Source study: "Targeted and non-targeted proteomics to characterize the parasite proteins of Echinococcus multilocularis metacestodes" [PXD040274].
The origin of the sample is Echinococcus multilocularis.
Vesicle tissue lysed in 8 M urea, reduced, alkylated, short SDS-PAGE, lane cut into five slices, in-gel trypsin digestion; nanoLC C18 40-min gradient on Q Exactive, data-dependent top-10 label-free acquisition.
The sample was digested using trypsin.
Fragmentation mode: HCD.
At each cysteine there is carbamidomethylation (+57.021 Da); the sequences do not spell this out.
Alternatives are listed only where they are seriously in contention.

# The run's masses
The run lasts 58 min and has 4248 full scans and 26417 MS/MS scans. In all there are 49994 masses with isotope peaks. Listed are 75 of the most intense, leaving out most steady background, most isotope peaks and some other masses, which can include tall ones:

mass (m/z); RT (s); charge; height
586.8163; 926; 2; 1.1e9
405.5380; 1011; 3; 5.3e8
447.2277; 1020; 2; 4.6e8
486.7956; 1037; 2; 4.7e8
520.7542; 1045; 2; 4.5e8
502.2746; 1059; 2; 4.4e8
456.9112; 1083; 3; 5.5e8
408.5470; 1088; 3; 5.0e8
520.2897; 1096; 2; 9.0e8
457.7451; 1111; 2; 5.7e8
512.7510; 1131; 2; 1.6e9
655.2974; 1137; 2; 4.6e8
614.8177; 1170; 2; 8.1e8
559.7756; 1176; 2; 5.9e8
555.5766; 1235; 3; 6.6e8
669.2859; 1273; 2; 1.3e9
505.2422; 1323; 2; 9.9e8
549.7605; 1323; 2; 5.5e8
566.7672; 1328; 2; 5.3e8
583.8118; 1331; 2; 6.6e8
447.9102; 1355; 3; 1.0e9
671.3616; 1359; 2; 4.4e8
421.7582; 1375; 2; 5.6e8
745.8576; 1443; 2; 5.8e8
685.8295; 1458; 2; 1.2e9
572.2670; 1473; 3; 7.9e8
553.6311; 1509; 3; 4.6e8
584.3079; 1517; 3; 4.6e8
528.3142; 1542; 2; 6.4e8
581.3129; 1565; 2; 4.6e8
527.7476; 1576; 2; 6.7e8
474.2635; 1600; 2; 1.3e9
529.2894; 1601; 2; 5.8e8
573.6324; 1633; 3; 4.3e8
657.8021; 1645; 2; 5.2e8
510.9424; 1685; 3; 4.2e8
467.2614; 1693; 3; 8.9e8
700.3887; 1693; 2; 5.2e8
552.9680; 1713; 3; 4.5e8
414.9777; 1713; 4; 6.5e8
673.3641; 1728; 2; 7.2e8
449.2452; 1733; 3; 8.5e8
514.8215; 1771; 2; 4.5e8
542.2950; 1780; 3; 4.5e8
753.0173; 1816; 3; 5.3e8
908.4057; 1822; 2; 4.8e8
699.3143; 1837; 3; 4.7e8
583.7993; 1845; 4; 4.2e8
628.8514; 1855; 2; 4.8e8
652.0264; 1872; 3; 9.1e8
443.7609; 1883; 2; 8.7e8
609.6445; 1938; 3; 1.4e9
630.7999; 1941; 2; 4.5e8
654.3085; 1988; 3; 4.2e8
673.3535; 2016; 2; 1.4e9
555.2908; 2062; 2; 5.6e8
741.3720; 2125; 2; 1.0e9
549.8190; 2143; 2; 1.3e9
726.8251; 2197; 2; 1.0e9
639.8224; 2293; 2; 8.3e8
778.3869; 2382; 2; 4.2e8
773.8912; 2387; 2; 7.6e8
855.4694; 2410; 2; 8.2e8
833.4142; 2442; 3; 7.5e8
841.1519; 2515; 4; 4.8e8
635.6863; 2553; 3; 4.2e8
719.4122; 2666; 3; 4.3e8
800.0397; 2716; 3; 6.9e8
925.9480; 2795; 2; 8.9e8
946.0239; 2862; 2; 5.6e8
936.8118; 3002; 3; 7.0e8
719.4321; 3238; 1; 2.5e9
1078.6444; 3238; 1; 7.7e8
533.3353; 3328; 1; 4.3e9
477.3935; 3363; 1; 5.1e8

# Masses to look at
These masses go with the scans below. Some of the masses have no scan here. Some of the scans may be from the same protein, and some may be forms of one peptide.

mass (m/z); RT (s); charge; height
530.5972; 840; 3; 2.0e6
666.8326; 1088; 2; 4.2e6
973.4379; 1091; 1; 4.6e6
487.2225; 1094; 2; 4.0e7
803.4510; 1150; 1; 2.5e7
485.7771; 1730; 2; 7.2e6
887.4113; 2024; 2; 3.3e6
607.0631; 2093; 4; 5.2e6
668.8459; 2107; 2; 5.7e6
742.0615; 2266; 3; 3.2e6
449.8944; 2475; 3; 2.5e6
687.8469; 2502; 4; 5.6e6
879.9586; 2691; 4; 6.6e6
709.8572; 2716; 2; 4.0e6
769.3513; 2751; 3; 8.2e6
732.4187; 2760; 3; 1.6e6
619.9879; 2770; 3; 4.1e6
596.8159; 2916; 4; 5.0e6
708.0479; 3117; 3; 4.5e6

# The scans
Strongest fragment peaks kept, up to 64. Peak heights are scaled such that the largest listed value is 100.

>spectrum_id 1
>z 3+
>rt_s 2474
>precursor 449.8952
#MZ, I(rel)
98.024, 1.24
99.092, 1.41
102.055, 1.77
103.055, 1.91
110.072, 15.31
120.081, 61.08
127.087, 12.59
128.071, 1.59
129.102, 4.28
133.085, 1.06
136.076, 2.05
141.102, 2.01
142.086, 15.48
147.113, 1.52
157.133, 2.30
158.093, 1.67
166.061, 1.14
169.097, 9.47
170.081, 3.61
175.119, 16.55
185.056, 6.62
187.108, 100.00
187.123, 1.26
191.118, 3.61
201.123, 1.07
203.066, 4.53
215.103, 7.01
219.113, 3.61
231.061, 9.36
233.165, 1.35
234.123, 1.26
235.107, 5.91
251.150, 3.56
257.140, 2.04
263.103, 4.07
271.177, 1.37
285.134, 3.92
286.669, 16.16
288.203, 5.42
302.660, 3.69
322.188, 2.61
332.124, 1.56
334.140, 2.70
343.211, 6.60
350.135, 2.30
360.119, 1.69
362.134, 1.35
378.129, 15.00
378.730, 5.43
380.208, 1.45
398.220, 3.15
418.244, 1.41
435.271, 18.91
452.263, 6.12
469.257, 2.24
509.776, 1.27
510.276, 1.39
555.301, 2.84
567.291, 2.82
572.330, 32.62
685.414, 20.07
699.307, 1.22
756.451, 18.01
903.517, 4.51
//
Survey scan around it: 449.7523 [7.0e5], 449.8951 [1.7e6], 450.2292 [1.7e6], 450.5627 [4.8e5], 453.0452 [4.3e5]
Possible identities:
1) DVDDFALHFLR | 99%
Fragment assignments: 110.072 immonium H; 120.081 immonium F; 158.093 y1-NH3; 175.119 y1; 187.108 a2; 191.118 int. FA-CO; 203.066 int. DD-CO; 215.103 b2; 219.113 int. FA; 231.061 int. DD; 235.107 int. DF-CO; 251.150 int. LH; 257.140 int. HF-CO; 263.103 int. DF; 271.177 y2-NH3; 285.134 int. HF; 286.669 y4++; 288.203 y2; 322.188 int. ALH; 334.140 int. DFA; 343.211 y5++; 378.129 int. DDF; 378.730 y6++; 398.220 int. LHF; 418.244 y3-NH3; 435.271 y3; 452.263 y7++; 469.257 int. FALH; 509.776 y8++; 510.276 y8++ M+1; 555.301 y4-NH3; 567.291 y9++; 572.330 y4; 685.414 y5; 756.451 y6; 903.517 y7

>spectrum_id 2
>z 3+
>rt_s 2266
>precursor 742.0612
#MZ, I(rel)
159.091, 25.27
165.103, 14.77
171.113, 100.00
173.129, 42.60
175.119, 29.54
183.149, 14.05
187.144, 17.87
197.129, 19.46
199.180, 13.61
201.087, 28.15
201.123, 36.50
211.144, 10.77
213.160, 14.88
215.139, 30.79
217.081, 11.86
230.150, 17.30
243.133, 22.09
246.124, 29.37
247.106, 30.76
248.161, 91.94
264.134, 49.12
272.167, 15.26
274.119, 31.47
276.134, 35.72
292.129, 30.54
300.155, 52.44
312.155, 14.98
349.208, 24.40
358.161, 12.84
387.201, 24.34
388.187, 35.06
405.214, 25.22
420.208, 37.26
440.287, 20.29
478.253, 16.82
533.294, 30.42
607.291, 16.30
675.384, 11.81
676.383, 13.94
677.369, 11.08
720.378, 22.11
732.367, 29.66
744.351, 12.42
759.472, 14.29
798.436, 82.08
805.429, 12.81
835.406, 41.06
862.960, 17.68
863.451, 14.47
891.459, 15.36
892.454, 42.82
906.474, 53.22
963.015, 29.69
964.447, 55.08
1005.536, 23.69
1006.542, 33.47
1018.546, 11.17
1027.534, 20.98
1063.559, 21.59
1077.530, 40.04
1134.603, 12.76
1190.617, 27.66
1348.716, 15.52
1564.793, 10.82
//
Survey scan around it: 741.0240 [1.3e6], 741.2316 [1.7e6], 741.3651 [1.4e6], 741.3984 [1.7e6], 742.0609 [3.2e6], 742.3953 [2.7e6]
Possible identities:
1) VAELSEPLERPEDIILGDTK | 90%
Fragment assignments: 171.113 b2; 230.150 y2-H2O; 248.161 y2; 300.155 b3; 358.161 int. EDI; 420.208 y4; 533.294 y5; 798.436 y14++; 862.960 y15++; 906.474 y16++; 963.015 y17++; 1027.534 y18++
Likely also present: QYLLEDIEETTK, 2+, precursor 741.37. Ions: 292.129 b2; 349.208 y3; 405.214 b3; 478.253 y4; 607.291 y5; 720.378 y6; 835.406 y7; 964.447 y8; 1077.530 y9; 1190.617 y10

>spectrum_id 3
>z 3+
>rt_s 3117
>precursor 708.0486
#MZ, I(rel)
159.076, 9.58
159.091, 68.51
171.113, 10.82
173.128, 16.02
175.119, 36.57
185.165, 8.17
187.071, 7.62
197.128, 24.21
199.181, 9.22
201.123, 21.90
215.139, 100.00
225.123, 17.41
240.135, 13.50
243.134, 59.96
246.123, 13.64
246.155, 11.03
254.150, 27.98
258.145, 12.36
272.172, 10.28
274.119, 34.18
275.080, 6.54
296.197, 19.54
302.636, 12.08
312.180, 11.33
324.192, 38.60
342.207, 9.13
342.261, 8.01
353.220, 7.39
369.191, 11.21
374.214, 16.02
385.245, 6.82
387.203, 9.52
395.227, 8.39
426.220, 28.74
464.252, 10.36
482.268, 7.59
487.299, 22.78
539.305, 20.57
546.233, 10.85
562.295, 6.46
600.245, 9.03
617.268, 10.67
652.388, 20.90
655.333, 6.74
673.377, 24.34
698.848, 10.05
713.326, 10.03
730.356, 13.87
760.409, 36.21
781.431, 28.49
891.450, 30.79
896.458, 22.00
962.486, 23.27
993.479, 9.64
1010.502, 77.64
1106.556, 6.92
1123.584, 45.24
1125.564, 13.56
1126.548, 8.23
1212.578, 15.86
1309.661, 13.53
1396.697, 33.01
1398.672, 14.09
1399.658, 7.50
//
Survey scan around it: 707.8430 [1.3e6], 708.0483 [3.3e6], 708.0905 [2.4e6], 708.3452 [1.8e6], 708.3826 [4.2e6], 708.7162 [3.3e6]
Possible identities:
1) ELVASLISWINDELINHR | 99%
Fragment assignments: 159.076 int. AS; 159.091 immonium W; 171.113 int. VA; 173.128 int. SL-CO; 175.119 y1; 201.123 int. SL; 215.139 a2; 225.123 b2-H2O; 240.135 int. VAS-H2O; 243.134 b2; 246.123 int. SW-CO; 258.145 int. VAS; 274.119 int. SW; 312.180 y2; 324.192 b3-H2O; 369.191 int. ISW-H2O; 385.245 int. ASLI; 387.203 int. ISW; 395.227 b4-H2O; 426.220 y3; 539.305 y4; 562.295 y9++; 652.388 y5; 655.333 y10++; 698.848 y11++; 781.431 y6; 896.458 y7; 993.479 y8-NH3; 1010.502 y8; 1106.556 y9-NH3; 1123.584 y9; 1309.661 y10; 1396.697 y11

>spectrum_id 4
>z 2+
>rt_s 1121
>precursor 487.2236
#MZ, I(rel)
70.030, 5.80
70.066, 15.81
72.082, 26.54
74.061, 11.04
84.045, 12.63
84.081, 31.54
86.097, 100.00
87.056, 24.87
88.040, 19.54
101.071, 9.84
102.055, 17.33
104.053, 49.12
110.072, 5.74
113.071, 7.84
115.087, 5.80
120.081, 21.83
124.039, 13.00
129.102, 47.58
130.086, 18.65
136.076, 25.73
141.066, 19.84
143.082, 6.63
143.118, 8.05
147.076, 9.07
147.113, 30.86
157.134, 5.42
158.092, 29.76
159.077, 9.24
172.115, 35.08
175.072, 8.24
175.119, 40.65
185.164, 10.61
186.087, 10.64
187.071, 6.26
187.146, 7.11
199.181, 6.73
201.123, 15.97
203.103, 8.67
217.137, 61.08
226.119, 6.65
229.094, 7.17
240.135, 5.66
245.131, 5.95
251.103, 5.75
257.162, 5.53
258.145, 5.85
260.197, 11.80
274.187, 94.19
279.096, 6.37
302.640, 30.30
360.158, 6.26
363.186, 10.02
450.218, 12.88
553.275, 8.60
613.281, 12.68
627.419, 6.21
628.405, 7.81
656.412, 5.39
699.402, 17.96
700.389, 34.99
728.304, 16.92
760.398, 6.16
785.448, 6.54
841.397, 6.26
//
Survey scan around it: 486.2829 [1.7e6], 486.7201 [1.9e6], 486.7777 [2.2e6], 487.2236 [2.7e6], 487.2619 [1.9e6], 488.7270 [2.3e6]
Possible identities:
1) MLDYSSEK picked at isotope +1 | 95%
Fragment assignments: 84.045 immonium E-H2O; 84.081 immonium K-NH3; 86.097 immonium L/I; 88.040 immonium D; 102.055 immonium E; 104.053 immonium M; 129.102 y1-H2O; 130.086 y1-NH3; 136.076 immonium Y; 147.113 y1; 217.137 a2; 245.131 b2; 258.145 y2-H2O; 360.158 b3; 363.186 y3; 450.218 y4; 613.281 y5; 728.304 y6; 841.397 y7

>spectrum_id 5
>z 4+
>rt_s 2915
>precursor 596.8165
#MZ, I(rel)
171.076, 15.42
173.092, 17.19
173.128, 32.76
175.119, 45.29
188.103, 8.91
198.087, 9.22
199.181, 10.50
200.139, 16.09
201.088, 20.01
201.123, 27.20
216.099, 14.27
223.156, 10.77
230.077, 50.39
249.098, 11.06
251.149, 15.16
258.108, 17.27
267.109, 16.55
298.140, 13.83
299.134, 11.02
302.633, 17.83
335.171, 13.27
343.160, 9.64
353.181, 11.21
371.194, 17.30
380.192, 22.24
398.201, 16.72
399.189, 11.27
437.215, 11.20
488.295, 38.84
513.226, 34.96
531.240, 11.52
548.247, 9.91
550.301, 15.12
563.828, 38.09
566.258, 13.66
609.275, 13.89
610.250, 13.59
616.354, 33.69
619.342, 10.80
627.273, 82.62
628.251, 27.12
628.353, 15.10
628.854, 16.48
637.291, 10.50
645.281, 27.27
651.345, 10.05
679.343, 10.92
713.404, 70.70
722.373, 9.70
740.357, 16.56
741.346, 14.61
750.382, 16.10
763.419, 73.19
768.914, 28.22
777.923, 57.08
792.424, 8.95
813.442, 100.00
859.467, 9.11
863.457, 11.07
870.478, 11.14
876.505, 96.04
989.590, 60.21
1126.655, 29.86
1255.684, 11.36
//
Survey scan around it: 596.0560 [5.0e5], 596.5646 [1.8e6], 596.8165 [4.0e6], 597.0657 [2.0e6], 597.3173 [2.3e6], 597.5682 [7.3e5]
Possible identities:
1) QSTVDNIAEGIEHLLFQGQKR picked at isotope +1 | 99%
Fragment assignments: 173.092 int. AE-CO; 173.128 int. TV-CO; 175.119 y1; 188.103 a2; 198.087 b2-H2O; 201.088 int. AE; 201.123 int. TV; 216.099 b2; 223.156 int. HL-CO; 230.077 int. DN; 249.098 int. EH-H2O; 251.149 int. HL; 258.108 int. AEG; 267.109 int. EH; 299.134 b3-H2O; 343.160 int. DNI; 371.194 int. IAEG; 380.192 int. IEH; 398.201 b4-H2O; 399.189 b4-NH3; 437.215 int. GIEH; 488.295 y4; 513.226 b5-H2O; 531.240 b5; 563.828 y9++; 616.354 y5; 619.342 y10-H2O++; 627.273 b6-H2O; 628.251 b6-NH3; 628.353 y10++; 628.854 y10++ M+1; 645.281 b6; 713.404 y12++; 740.357 b7-H2O; 741.346 b7-NH3; 763.419 y6; 768.914 y13-H2O++; 777.923 y13++; 813.442 y14++; 876.505 y7; 989.590 y8; 1126.655 y9; 1255.684 y10

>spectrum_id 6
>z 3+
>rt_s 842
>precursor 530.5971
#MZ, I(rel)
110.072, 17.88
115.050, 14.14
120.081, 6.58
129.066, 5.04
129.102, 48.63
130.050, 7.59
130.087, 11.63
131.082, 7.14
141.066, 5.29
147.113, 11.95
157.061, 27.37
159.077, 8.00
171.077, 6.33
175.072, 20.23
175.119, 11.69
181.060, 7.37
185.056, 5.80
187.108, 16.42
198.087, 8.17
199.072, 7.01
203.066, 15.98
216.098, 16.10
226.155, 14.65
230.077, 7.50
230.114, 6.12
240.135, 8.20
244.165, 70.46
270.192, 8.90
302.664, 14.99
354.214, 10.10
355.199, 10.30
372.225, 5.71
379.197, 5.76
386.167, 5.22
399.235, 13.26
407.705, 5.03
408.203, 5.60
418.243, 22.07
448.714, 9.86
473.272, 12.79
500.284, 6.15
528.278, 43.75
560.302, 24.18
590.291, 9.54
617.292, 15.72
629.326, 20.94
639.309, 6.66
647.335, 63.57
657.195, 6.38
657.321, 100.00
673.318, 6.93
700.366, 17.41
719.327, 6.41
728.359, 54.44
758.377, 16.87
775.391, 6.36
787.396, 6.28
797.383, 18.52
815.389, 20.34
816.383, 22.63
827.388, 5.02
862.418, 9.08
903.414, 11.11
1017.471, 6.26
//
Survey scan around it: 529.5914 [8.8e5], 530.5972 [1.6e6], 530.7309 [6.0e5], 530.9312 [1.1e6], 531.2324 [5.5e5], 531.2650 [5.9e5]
Possible identities:
1) RIEEEASQSSTQPK | 99%
Fragment assignments: 129.102 y1-H2O; 130.087 y1-NH3; 131.082 int. AS-CO; 141.066 int. AS-H2O; 147.113 y1; 157.061 int. SS-H2O; 159.077 int. AS; 175.072 int. SS; 198.087 int. SQ-H2O; 216.098 int. SQ; 226.155 y2-H2O; 230.114 int. TQ; 244.165 y2; 270.192 b2; 354.214 y3-H2O; 355.199 y3-NH3; 372.225 y3; 379.197 y7-H2O++; 399.235 b3; 408.203 b7++; 473.272 y4; 500.284 a4; 528.278 b4; 560.302 y5; 629.326 y6-H2O; 639.309 b5-H2O; 647.335 y6; 657.321 b5; 700.366 a6; 728.359 b6; 775.391 y7; 787.396 a7; 797.383 b7-H2O; 815.389 b7

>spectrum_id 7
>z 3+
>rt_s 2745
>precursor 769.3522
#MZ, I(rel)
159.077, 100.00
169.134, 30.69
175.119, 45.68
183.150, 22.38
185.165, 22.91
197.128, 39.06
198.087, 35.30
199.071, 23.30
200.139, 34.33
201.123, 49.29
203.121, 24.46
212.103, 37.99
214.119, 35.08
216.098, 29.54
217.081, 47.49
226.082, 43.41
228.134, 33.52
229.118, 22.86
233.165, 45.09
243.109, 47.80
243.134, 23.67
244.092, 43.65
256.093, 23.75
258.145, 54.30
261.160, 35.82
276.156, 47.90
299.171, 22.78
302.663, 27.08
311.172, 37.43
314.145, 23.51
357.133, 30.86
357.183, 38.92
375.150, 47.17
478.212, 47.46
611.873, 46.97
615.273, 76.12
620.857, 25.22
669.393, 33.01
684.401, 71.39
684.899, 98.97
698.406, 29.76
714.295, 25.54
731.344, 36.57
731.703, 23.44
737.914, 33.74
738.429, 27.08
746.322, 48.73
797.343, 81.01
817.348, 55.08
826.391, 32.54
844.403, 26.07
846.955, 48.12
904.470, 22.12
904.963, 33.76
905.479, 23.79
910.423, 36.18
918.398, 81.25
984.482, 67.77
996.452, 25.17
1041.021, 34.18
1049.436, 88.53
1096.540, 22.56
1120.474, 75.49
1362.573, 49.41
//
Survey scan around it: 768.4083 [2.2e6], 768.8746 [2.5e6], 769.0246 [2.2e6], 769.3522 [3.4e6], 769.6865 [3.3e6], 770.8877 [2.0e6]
Possible identities:
1) TGTDLENLVNQAMTAMHSDEK picked at isotope +1 | 99%
Fragment assignments: 159.077 b2; 258.145 y2-H2O; 276.156 y2; 314.145 int. NQA; 375.150 b4; 478.212 y4; 615.273 y5; 714.295 b7-NH3; 746.322 y6; 817.348 y7; 826.391 b8-H2O; 844.403 b8; 918.398 y8; 1049.436 y9; 1120.474 y10; 1362.573 y12

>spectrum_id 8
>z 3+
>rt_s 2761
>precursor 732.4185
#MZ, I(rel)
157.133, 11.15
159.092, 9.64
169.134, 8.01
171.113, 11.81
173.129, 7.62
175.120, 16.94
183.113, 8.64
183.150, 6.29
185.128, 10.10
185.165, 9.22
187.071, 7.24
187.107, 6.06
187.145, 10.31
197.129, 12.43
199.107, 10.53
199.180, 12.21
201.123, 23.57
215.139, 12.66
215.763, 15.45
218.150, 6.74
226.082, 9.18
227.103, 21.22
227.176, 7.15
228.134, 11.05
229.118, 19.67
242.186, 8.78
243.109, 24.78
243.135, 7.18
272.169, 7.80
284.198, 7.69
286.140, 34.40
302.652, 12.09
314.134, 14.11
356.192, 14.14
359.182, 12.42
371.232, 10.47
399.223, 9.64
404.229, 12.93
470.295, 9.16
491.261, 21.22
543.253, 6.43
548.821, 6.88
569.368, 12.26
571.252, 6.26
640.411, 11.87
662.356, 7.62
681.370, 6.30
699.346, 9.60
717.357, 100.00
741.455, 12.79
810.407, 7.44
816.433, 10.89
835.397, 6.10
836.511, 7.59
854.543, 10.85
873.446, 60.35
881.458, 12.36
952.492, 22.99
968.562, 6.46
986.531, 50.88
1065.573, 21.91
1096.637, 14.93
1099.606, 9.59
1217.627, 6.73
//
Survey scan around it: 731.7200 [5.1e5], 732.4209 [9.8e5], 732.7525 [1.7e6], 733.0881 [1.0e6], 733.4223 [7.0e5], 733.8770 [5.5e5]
Possible identities:
1) LKEVVATINQILGVPESWAK | 99%
Fragment assignments: 159.092 immonium W; 169.134 int. VP-CO; 171.113 int. VA; 187.145 int. TI-CO; 197.129 int. VP; 199.107 int. PE-CO; 199.180 int. IL-CO; 201.123 y2-NH3; 215.139 int. TI; 218.150 y2; 227.103 int. PE; 227.176 int. IL; 228.134 int. IN; 229.118 int. EV; 242.186 b2; 243.109 int. NQ; 284.198 int. ILG; 314.134 int. PES; 356.192 int. INQ; 359.182 y6++; 371.232 b3; 399.223 int. EVVA; 404.229 y3; 470.295 b4; 491.261 y4; 548.821 b10++; 569.368 b5; 571.252 int. PESWA; 640.411 b6; 662.356 y12-H2O++; 699.346 y6-H2O; 717.357 y6; 741.455 b7; 816.433 y7; 836.511 b8-H2O; 854.543 b8; 873.446 y8; 968.562 b9; 986.531 y9; 1096.637 b10; 1099.606 y10

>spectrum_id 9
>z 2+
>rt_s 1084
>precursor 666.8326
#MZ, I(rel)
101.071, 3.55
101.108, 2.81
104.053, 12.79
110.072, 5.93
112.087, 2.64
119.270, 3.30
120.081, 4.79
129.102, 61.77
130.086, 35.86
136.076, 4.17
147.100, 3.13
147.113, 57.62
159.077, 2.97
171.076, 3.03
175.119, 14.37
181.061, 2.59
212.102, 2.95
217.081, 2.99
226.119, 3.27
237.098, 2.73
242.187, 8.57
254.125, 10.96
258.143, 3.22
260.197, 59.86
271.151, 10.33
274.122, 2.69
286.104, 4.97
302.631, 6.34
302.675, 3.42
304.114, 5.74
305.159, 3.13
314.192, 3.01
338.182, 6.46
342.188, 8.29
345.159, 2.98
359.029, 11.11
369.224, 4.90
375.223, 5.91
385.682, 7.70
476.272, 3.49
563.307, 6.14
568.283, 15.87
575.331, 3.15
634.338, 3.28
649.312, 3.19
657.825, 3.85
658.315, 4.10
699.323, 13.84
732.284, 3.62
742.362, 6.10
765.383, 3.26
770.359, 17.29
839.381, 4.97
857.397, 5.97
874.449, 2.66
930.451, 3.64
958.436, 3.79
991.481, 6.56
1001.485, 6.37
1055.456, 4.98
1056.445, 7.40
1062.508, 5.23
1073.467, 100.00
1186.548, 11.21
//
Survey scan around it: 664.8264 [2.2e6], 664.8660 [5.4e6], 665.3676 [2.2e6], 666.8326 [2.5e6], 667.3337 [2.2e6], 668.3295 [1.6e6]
Possible identities:
1) NRAPEMASTDLK | 99%
Fragment assignments: 101.108 immonium K; 104.053 immonium M; 112.087 immonium R-NH3; 129.102 y1-H2O; 130.086 y1-NH3; 147.113 y1; 159.077 int. AS; 217.081 int. TD; 242.187 y2-H2O; 254.125 b2-NH3; 260.197 y2; 271.151 b2; 286.104 int. STD-H2O; 304.114 int. STD; 314.192 a3; 342.188 b3; 375.223 y3; 385.682 b7++; 476.272 y4; 563.307 y5; 568.283 b5; 634.338 y6; 657.825 precursor-H2O++; 658.315 precursor-NH3++; 699.323 b6; 742.362 a7; 765.383 y7; 770.359 b7; 839.381 b8-H2O; 857.397 b8; 930.451 a9; 958.436 b9; 991.481 y9; 1055.456 b10-H2O; 1056.445 b10-NH3; 1062.508 y10; 1073.467 b10; 1186.548 b11

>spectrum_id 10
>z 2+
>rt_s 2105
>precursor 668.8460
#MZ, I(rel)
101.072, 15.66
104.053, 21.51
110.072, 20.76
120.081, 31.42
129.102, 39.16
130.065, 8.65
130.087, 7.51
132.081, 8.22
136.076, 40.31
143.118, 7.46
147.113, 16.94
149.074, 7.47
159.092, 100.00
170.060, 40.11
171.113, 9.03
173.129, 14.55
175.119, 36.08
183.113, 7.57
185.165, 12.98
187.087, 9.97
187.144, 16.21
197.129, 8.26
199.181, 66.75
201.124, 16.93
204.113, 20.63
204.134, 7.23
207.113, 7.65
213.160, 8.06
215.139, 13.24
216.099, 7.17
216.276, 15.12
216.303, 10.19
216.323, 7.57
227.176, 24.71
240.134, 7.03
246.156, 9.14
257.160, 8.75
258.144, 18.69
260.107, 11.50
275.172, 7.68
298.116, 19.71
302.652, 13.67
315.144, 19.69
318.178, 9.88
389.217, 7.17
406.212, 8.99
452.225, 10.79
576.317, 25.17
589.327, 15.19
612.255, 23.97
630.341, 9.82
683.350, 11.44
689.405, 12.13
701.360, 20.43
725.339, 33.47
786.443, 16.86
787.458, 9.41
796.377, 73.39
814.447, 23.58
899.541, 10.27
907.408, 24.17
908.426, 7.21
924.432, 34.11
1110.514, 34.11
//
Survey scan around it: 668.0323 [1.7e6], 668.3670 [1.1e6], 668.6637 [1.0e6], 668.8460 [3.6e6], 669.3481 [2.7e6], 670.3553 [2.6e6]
Possible identities:
1) LIWQAICYNR | 99%
Fragment assignments: 101.072 immonium Q; 136.076 immonium Y; 159.092 immonium W; 175.119 y1; 199.181 a2; 227.176 b2; 315.144 int. WQ; 452.225 y3; 612.255 y4; 725.339 y5; 796.377 y6; 907.408 y7-NH3; 924.432 y7; 1110.514 y8

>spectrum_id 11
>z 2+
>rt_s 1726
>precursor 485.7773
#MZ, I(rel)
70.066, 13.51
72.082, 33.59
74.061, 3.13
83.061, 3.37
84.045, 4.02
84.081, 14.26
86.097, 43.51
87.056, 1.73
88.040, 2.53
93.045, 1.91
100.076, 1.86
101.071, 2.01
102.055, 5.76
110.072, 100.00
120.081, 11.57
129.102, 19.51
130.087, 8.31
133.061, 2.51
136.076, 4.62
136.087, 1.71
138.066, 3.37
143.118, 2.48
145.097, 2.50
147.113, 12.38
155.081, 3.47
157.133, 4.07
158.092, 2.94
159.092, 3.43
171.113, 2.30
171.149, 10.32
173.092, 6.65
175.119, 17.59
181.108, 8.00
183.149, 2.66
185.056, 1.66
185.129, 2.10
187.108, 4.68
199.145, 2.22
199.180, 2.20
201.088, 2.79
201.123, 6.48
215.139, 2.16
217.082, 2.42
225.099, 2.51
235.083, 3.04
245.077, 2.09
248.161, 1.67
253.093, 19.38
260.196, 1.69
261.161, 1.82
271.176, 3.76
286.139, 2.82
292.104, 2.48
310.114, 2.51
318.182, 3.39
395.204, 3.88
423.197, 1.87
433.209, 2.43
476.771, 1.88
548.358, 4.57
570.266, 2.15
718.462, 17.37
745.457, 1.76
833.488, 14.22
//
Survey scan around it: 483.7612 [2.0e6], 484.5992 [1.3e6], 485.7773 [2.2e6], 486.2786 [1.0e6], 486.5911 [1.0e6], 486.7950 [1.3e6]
Possible identities:
1) HDGIFLIR | 98%
Fragment assignments: 86.097 immonium L/I; 88.040 immonium D; 110.072 immonium H; 120.081 immonium F; 143.118 int. GI-CO; 158.092 y1-NH3; 171.113 int. GI; 175.119 y1; 225.099 a2; 235.083 b2-H2O; 253.093 b2; 261.161 int. IF; 271.176 y2-NH3; 286.139 int. DGI; 292.104 b3-H2O; 310.114 b3; 318.182 int. GIF; 395.204 a4; 423.197 b4; 433.209 int. DGIF; 476.771 precursor-H2O++; 548.358 y4; 570.266 b5; 718.462 y6; 833.488 y7

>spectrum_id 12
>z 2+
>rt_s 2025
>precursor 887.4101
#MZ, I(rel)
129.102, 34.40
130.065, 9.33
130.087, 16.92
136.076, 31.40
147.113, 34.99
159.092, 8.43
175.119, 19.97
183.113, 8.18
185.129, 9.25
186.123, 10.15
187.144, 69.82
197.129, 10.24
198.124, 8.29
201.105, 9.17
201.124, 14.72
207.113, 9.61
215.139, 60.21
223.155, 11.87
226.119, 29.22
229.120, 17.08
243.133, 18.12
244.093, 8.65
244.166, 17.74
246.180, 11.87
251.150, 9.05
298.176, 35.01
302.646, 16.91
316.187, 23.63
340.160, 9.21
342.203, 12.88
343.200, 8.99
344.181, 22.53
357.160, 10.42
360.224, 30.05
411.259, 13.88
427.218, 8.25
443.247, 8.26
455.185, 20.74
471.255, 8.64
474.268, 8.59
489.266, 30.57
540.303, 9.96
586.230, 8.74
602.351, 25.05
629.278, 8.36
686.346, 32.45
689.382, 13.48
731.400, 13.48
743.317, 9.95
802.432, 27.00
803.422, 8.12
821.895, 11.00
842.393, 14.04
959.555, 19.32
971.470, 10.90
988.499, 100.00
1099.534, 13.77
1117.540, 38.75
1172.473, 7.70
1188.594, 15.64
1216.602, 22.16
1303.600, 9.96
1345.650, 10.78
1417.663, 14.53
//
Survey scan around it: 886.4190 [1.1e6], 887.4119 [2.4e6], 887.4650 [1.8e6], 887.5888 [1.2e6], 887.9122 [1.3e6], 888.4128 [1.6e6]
Possible identities:
1) MPQNDAEWAELENVK | 99%
Fragment assignments: 129.102 y1-H2O; 130.087 y1-NH3; 147.113 y1; 159.092 immonium W; 201.105 a2; 246.180 y2; 340.160 int. PQN; 343.200 y3-NH3; 357.160 b3; 360.224 y3; 471.255 y4-H2O; 489.266 y4; 586.230 b5; 602.351 y5; 731.400 y6; 802.432 y7; 821.895 y14++; 971.470 y8-NH3; 988.499 y8; 1099.534 y9-H2O; 1117.540 y9; 1172.473 b10; 1188.594 y10; 1303.600 y11; 1417.663 y12

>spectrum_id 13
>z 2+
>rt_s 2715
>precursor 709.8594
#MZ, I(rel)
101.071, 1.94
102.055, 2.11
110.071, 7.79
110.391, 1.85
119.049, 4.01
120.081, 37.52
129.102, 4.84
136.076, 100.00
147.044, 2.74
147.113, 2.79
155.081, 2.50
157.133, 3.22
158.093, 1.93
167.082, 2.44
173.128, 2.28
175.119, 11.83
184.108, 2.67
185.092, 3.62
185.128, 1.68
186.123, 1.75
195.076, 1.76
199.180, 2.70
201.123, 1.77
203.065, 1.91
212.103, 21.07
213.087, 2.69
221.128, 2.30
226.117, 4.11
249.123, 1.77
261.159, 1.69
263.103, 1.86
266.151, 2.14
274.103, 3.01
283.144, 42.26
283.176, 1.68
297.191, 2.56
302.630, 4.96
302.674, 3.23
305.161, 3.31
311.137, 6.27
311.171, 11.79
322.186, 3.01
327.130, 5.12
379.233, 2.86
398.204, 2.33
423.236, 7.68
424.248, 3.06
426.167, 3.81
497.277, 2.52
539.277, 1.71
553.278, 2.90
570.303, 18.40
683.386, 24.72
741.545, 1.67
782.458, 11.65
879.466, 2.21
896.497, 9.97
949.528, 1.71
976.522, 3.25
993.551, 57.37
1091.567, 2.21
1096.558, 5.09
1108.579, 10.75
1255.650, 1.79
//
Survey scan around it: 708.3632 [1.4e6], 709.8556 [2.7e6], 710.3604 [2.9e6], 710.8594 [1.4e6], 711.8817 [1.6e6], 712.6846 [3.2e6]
Possible identities:
1) YFDPNVLFTFR | 99%
Fragment assignments: 120.081 immonium F; 136.076 immonium Y; 158.093 y1-NH3; 175.119 y1; 184.108 int. PN-CO; 185.092 int. DP-CO; 212.103 int. PN; 213.087 int. DP; 221.128 int. FT-CO; 249.123 int. FT; 261.159 int. LF; 263.103 int. FD; 283.144 a2; 305.161 y2-NH3; 311.137 b2; 311.171 int. PNV; 322.186 y2; 327.130 int. DPN; 423.236 y3; 426.167 b3; 497.277 y8++; 553.278 y4-NH3; 570.303 y4; 683.386 y5; 782.458 y6; 879.466 y7-NH3; 896.497 y7; 976.522 y8-NH3; 993.551 y8; 1091.567 y9-NH3; 1108.579 y9; 1255.650 y10

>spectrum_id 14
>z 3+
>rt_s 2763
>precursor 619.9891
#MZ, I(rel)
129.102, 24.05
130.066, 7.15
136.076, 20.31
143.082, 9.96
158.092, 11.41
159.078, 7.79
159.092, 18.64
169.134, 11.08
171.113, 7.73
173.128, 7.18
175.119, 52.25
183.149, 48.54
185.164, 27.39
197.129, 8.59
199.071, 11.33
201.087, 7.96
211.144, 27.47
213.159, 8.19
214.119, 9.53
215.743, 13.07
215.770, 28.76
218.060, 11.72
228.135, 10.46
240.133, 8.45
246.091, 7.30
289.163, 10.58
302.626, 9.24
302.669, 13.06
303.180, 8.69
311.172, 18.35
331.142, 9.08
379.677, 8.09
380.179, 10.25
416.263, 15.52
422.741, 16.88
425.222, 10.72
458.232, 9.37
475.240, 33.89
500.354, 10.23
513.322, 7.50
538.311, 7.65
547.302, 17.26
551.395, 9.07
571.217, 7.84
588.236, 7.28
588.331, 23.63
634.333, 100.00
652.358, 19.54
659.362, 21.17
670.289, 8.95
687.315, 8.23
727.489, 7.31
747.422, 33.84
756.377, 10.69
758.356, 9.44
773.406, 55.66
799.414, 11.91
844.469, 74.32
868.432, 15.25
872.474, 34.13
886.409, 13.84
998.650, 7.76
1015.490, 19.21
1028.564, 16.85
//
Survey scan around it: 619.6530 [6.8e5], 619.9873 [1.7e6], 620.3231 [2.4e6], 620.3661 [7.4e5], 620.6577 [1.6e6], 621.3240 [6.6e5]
Possible identities:
1) MNAGDVVAAGVVNALWNR picked at isotope +1 | 99%
Fragment assignments: 158.092 y1-NH3; 159.092 immonium W; 175.119 y1; 228.135 int. AGV; 246.091 b2; 289.163 y2; 475.240 y3; 571.217 b6-NH3; 588.331 y4; 659.362 y5; 670.289 b7-NH3; 687.315 b7; 756.377 y6-NH3; 758.356 b8; 773.406 y6; 872.474 y7; 886.409 b10; 1028.564 y9

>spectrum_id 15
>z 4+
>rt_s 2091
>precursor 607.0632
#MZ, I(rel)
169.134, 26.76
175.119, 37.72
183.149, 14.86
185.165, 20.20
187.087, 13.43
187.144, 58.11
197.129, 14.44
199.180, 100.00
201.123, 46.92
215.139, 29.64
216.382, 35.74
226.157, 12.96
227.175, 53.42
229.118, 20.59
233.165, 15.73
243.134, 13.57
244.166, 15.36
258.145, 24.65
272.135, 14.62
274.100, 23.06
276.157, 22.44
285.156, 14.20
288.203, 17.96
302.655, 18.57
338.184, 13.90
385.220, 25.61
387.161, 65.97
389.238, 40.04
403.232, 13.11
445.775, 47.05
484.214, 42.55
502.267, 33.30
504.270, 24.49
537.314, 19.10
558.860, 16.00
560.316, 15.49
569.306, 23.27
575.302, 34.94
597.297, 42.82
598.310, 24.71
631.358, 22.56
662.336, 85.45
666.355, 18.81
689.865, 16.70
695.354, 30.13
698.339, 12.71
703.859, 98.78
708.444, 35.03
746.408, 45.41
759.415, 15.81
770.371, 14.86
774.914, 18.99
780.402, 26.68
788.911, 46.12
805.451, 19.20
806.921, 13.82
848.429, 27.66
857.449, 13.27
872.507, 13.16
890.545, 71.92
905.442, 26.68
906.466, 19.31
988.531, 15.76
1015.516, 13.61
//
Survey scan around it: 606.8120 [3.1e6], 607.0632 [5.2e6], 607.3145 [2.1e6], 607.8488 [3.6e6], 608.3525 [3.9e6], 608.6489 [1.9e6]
Possible identities:
1) DRDPLTNNLRPNIGWSADLEK picked at isotope +1 | 99%
Fragment assignments: 258.145 y2-H2O; 272.135 b2; 274.100 int. SAD; 276.157 y2; 285.156 int. NIG; 387.161 b3; 389.238 y3; 484.214 b4; 504.270 y4; 569.306 a5; 575.302 y5; 597.297 b5; 598.310 b10++; 662.336 y6; 695.354 b12-NH3++; 698.339 b6; 703.859 b12++; 780.402 b14-NH3++; 788.911 b14++; 806.921 y14++; 905.442 y8

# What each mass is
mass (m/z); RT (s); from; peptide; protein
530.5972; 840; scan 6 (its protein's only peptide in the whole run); RIEEEASQSSTQPK; Rab GTPase activating protein 1 (A0A087VZS9) (rests on one peptide)
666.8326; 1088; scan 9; NRAPEMASTDLK; inx
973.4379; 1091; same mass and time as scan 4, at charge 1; MLDYSSEK picked at isotope +1; inx
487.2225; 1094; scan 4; MLDYSSEK picked at isotope +1; inx
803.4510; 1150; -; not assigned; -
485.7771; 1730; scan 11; HDGIFLIR; inx
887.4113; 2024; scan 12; MPQNDAEWAELENVK; inx
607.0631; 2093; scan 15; DRDPLTNNLRPNIGWSADLEK picked at isotope +1; inx
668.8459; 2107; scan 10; LIWQAICYNR; inx
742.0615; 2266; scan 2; VAELSEPLERPEDIILGDTK; Beta parvin (A0A068YDT9)
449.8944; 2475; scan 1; DVDDFALHFLR; inx
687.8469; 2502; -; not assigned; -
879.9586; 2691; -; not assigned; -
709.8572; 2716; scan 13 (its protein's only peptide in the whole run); YFDPNVLFTFR; Bax inhibitor 1 (A0A068YLA8) (rests on one peptide)
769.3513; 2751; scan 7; TGTDLENLVNQAMTAMHSDEK picked at isotope +1; inx
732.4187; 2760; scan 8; LKEVVATINQILGVPESWAK; Beta parvin (A0A068YDT9)
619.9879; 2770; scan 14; MNAGDVVAAGVVNALWNR picked at isotope +1; inx
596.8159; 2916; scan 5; QSTVDNIAEGIEHLLFQGQKR picked at isotope +1; inx
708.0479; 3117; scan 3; ELVASLISWINDELINHR; Beta parvin (A0A068YDT9)

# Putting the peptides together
- Scans 1, 4, 5, 7, 9, 10, 11, 12, 14 and 15: 10 peptides of Innexin (inx, A0A087W211). These scans cover residues 89-103, 126-156, 159-179, 202-209, 377-395, 399-416, 425-445 and 454-465 of its 498 residues.
- Scans 2, 3 and 8: 3 peptides of Beta parvin (EmuJ_000805600, A0A068YDT9). These scans cover residues 82-99, 143-162 and 320-339 of its 382 residues.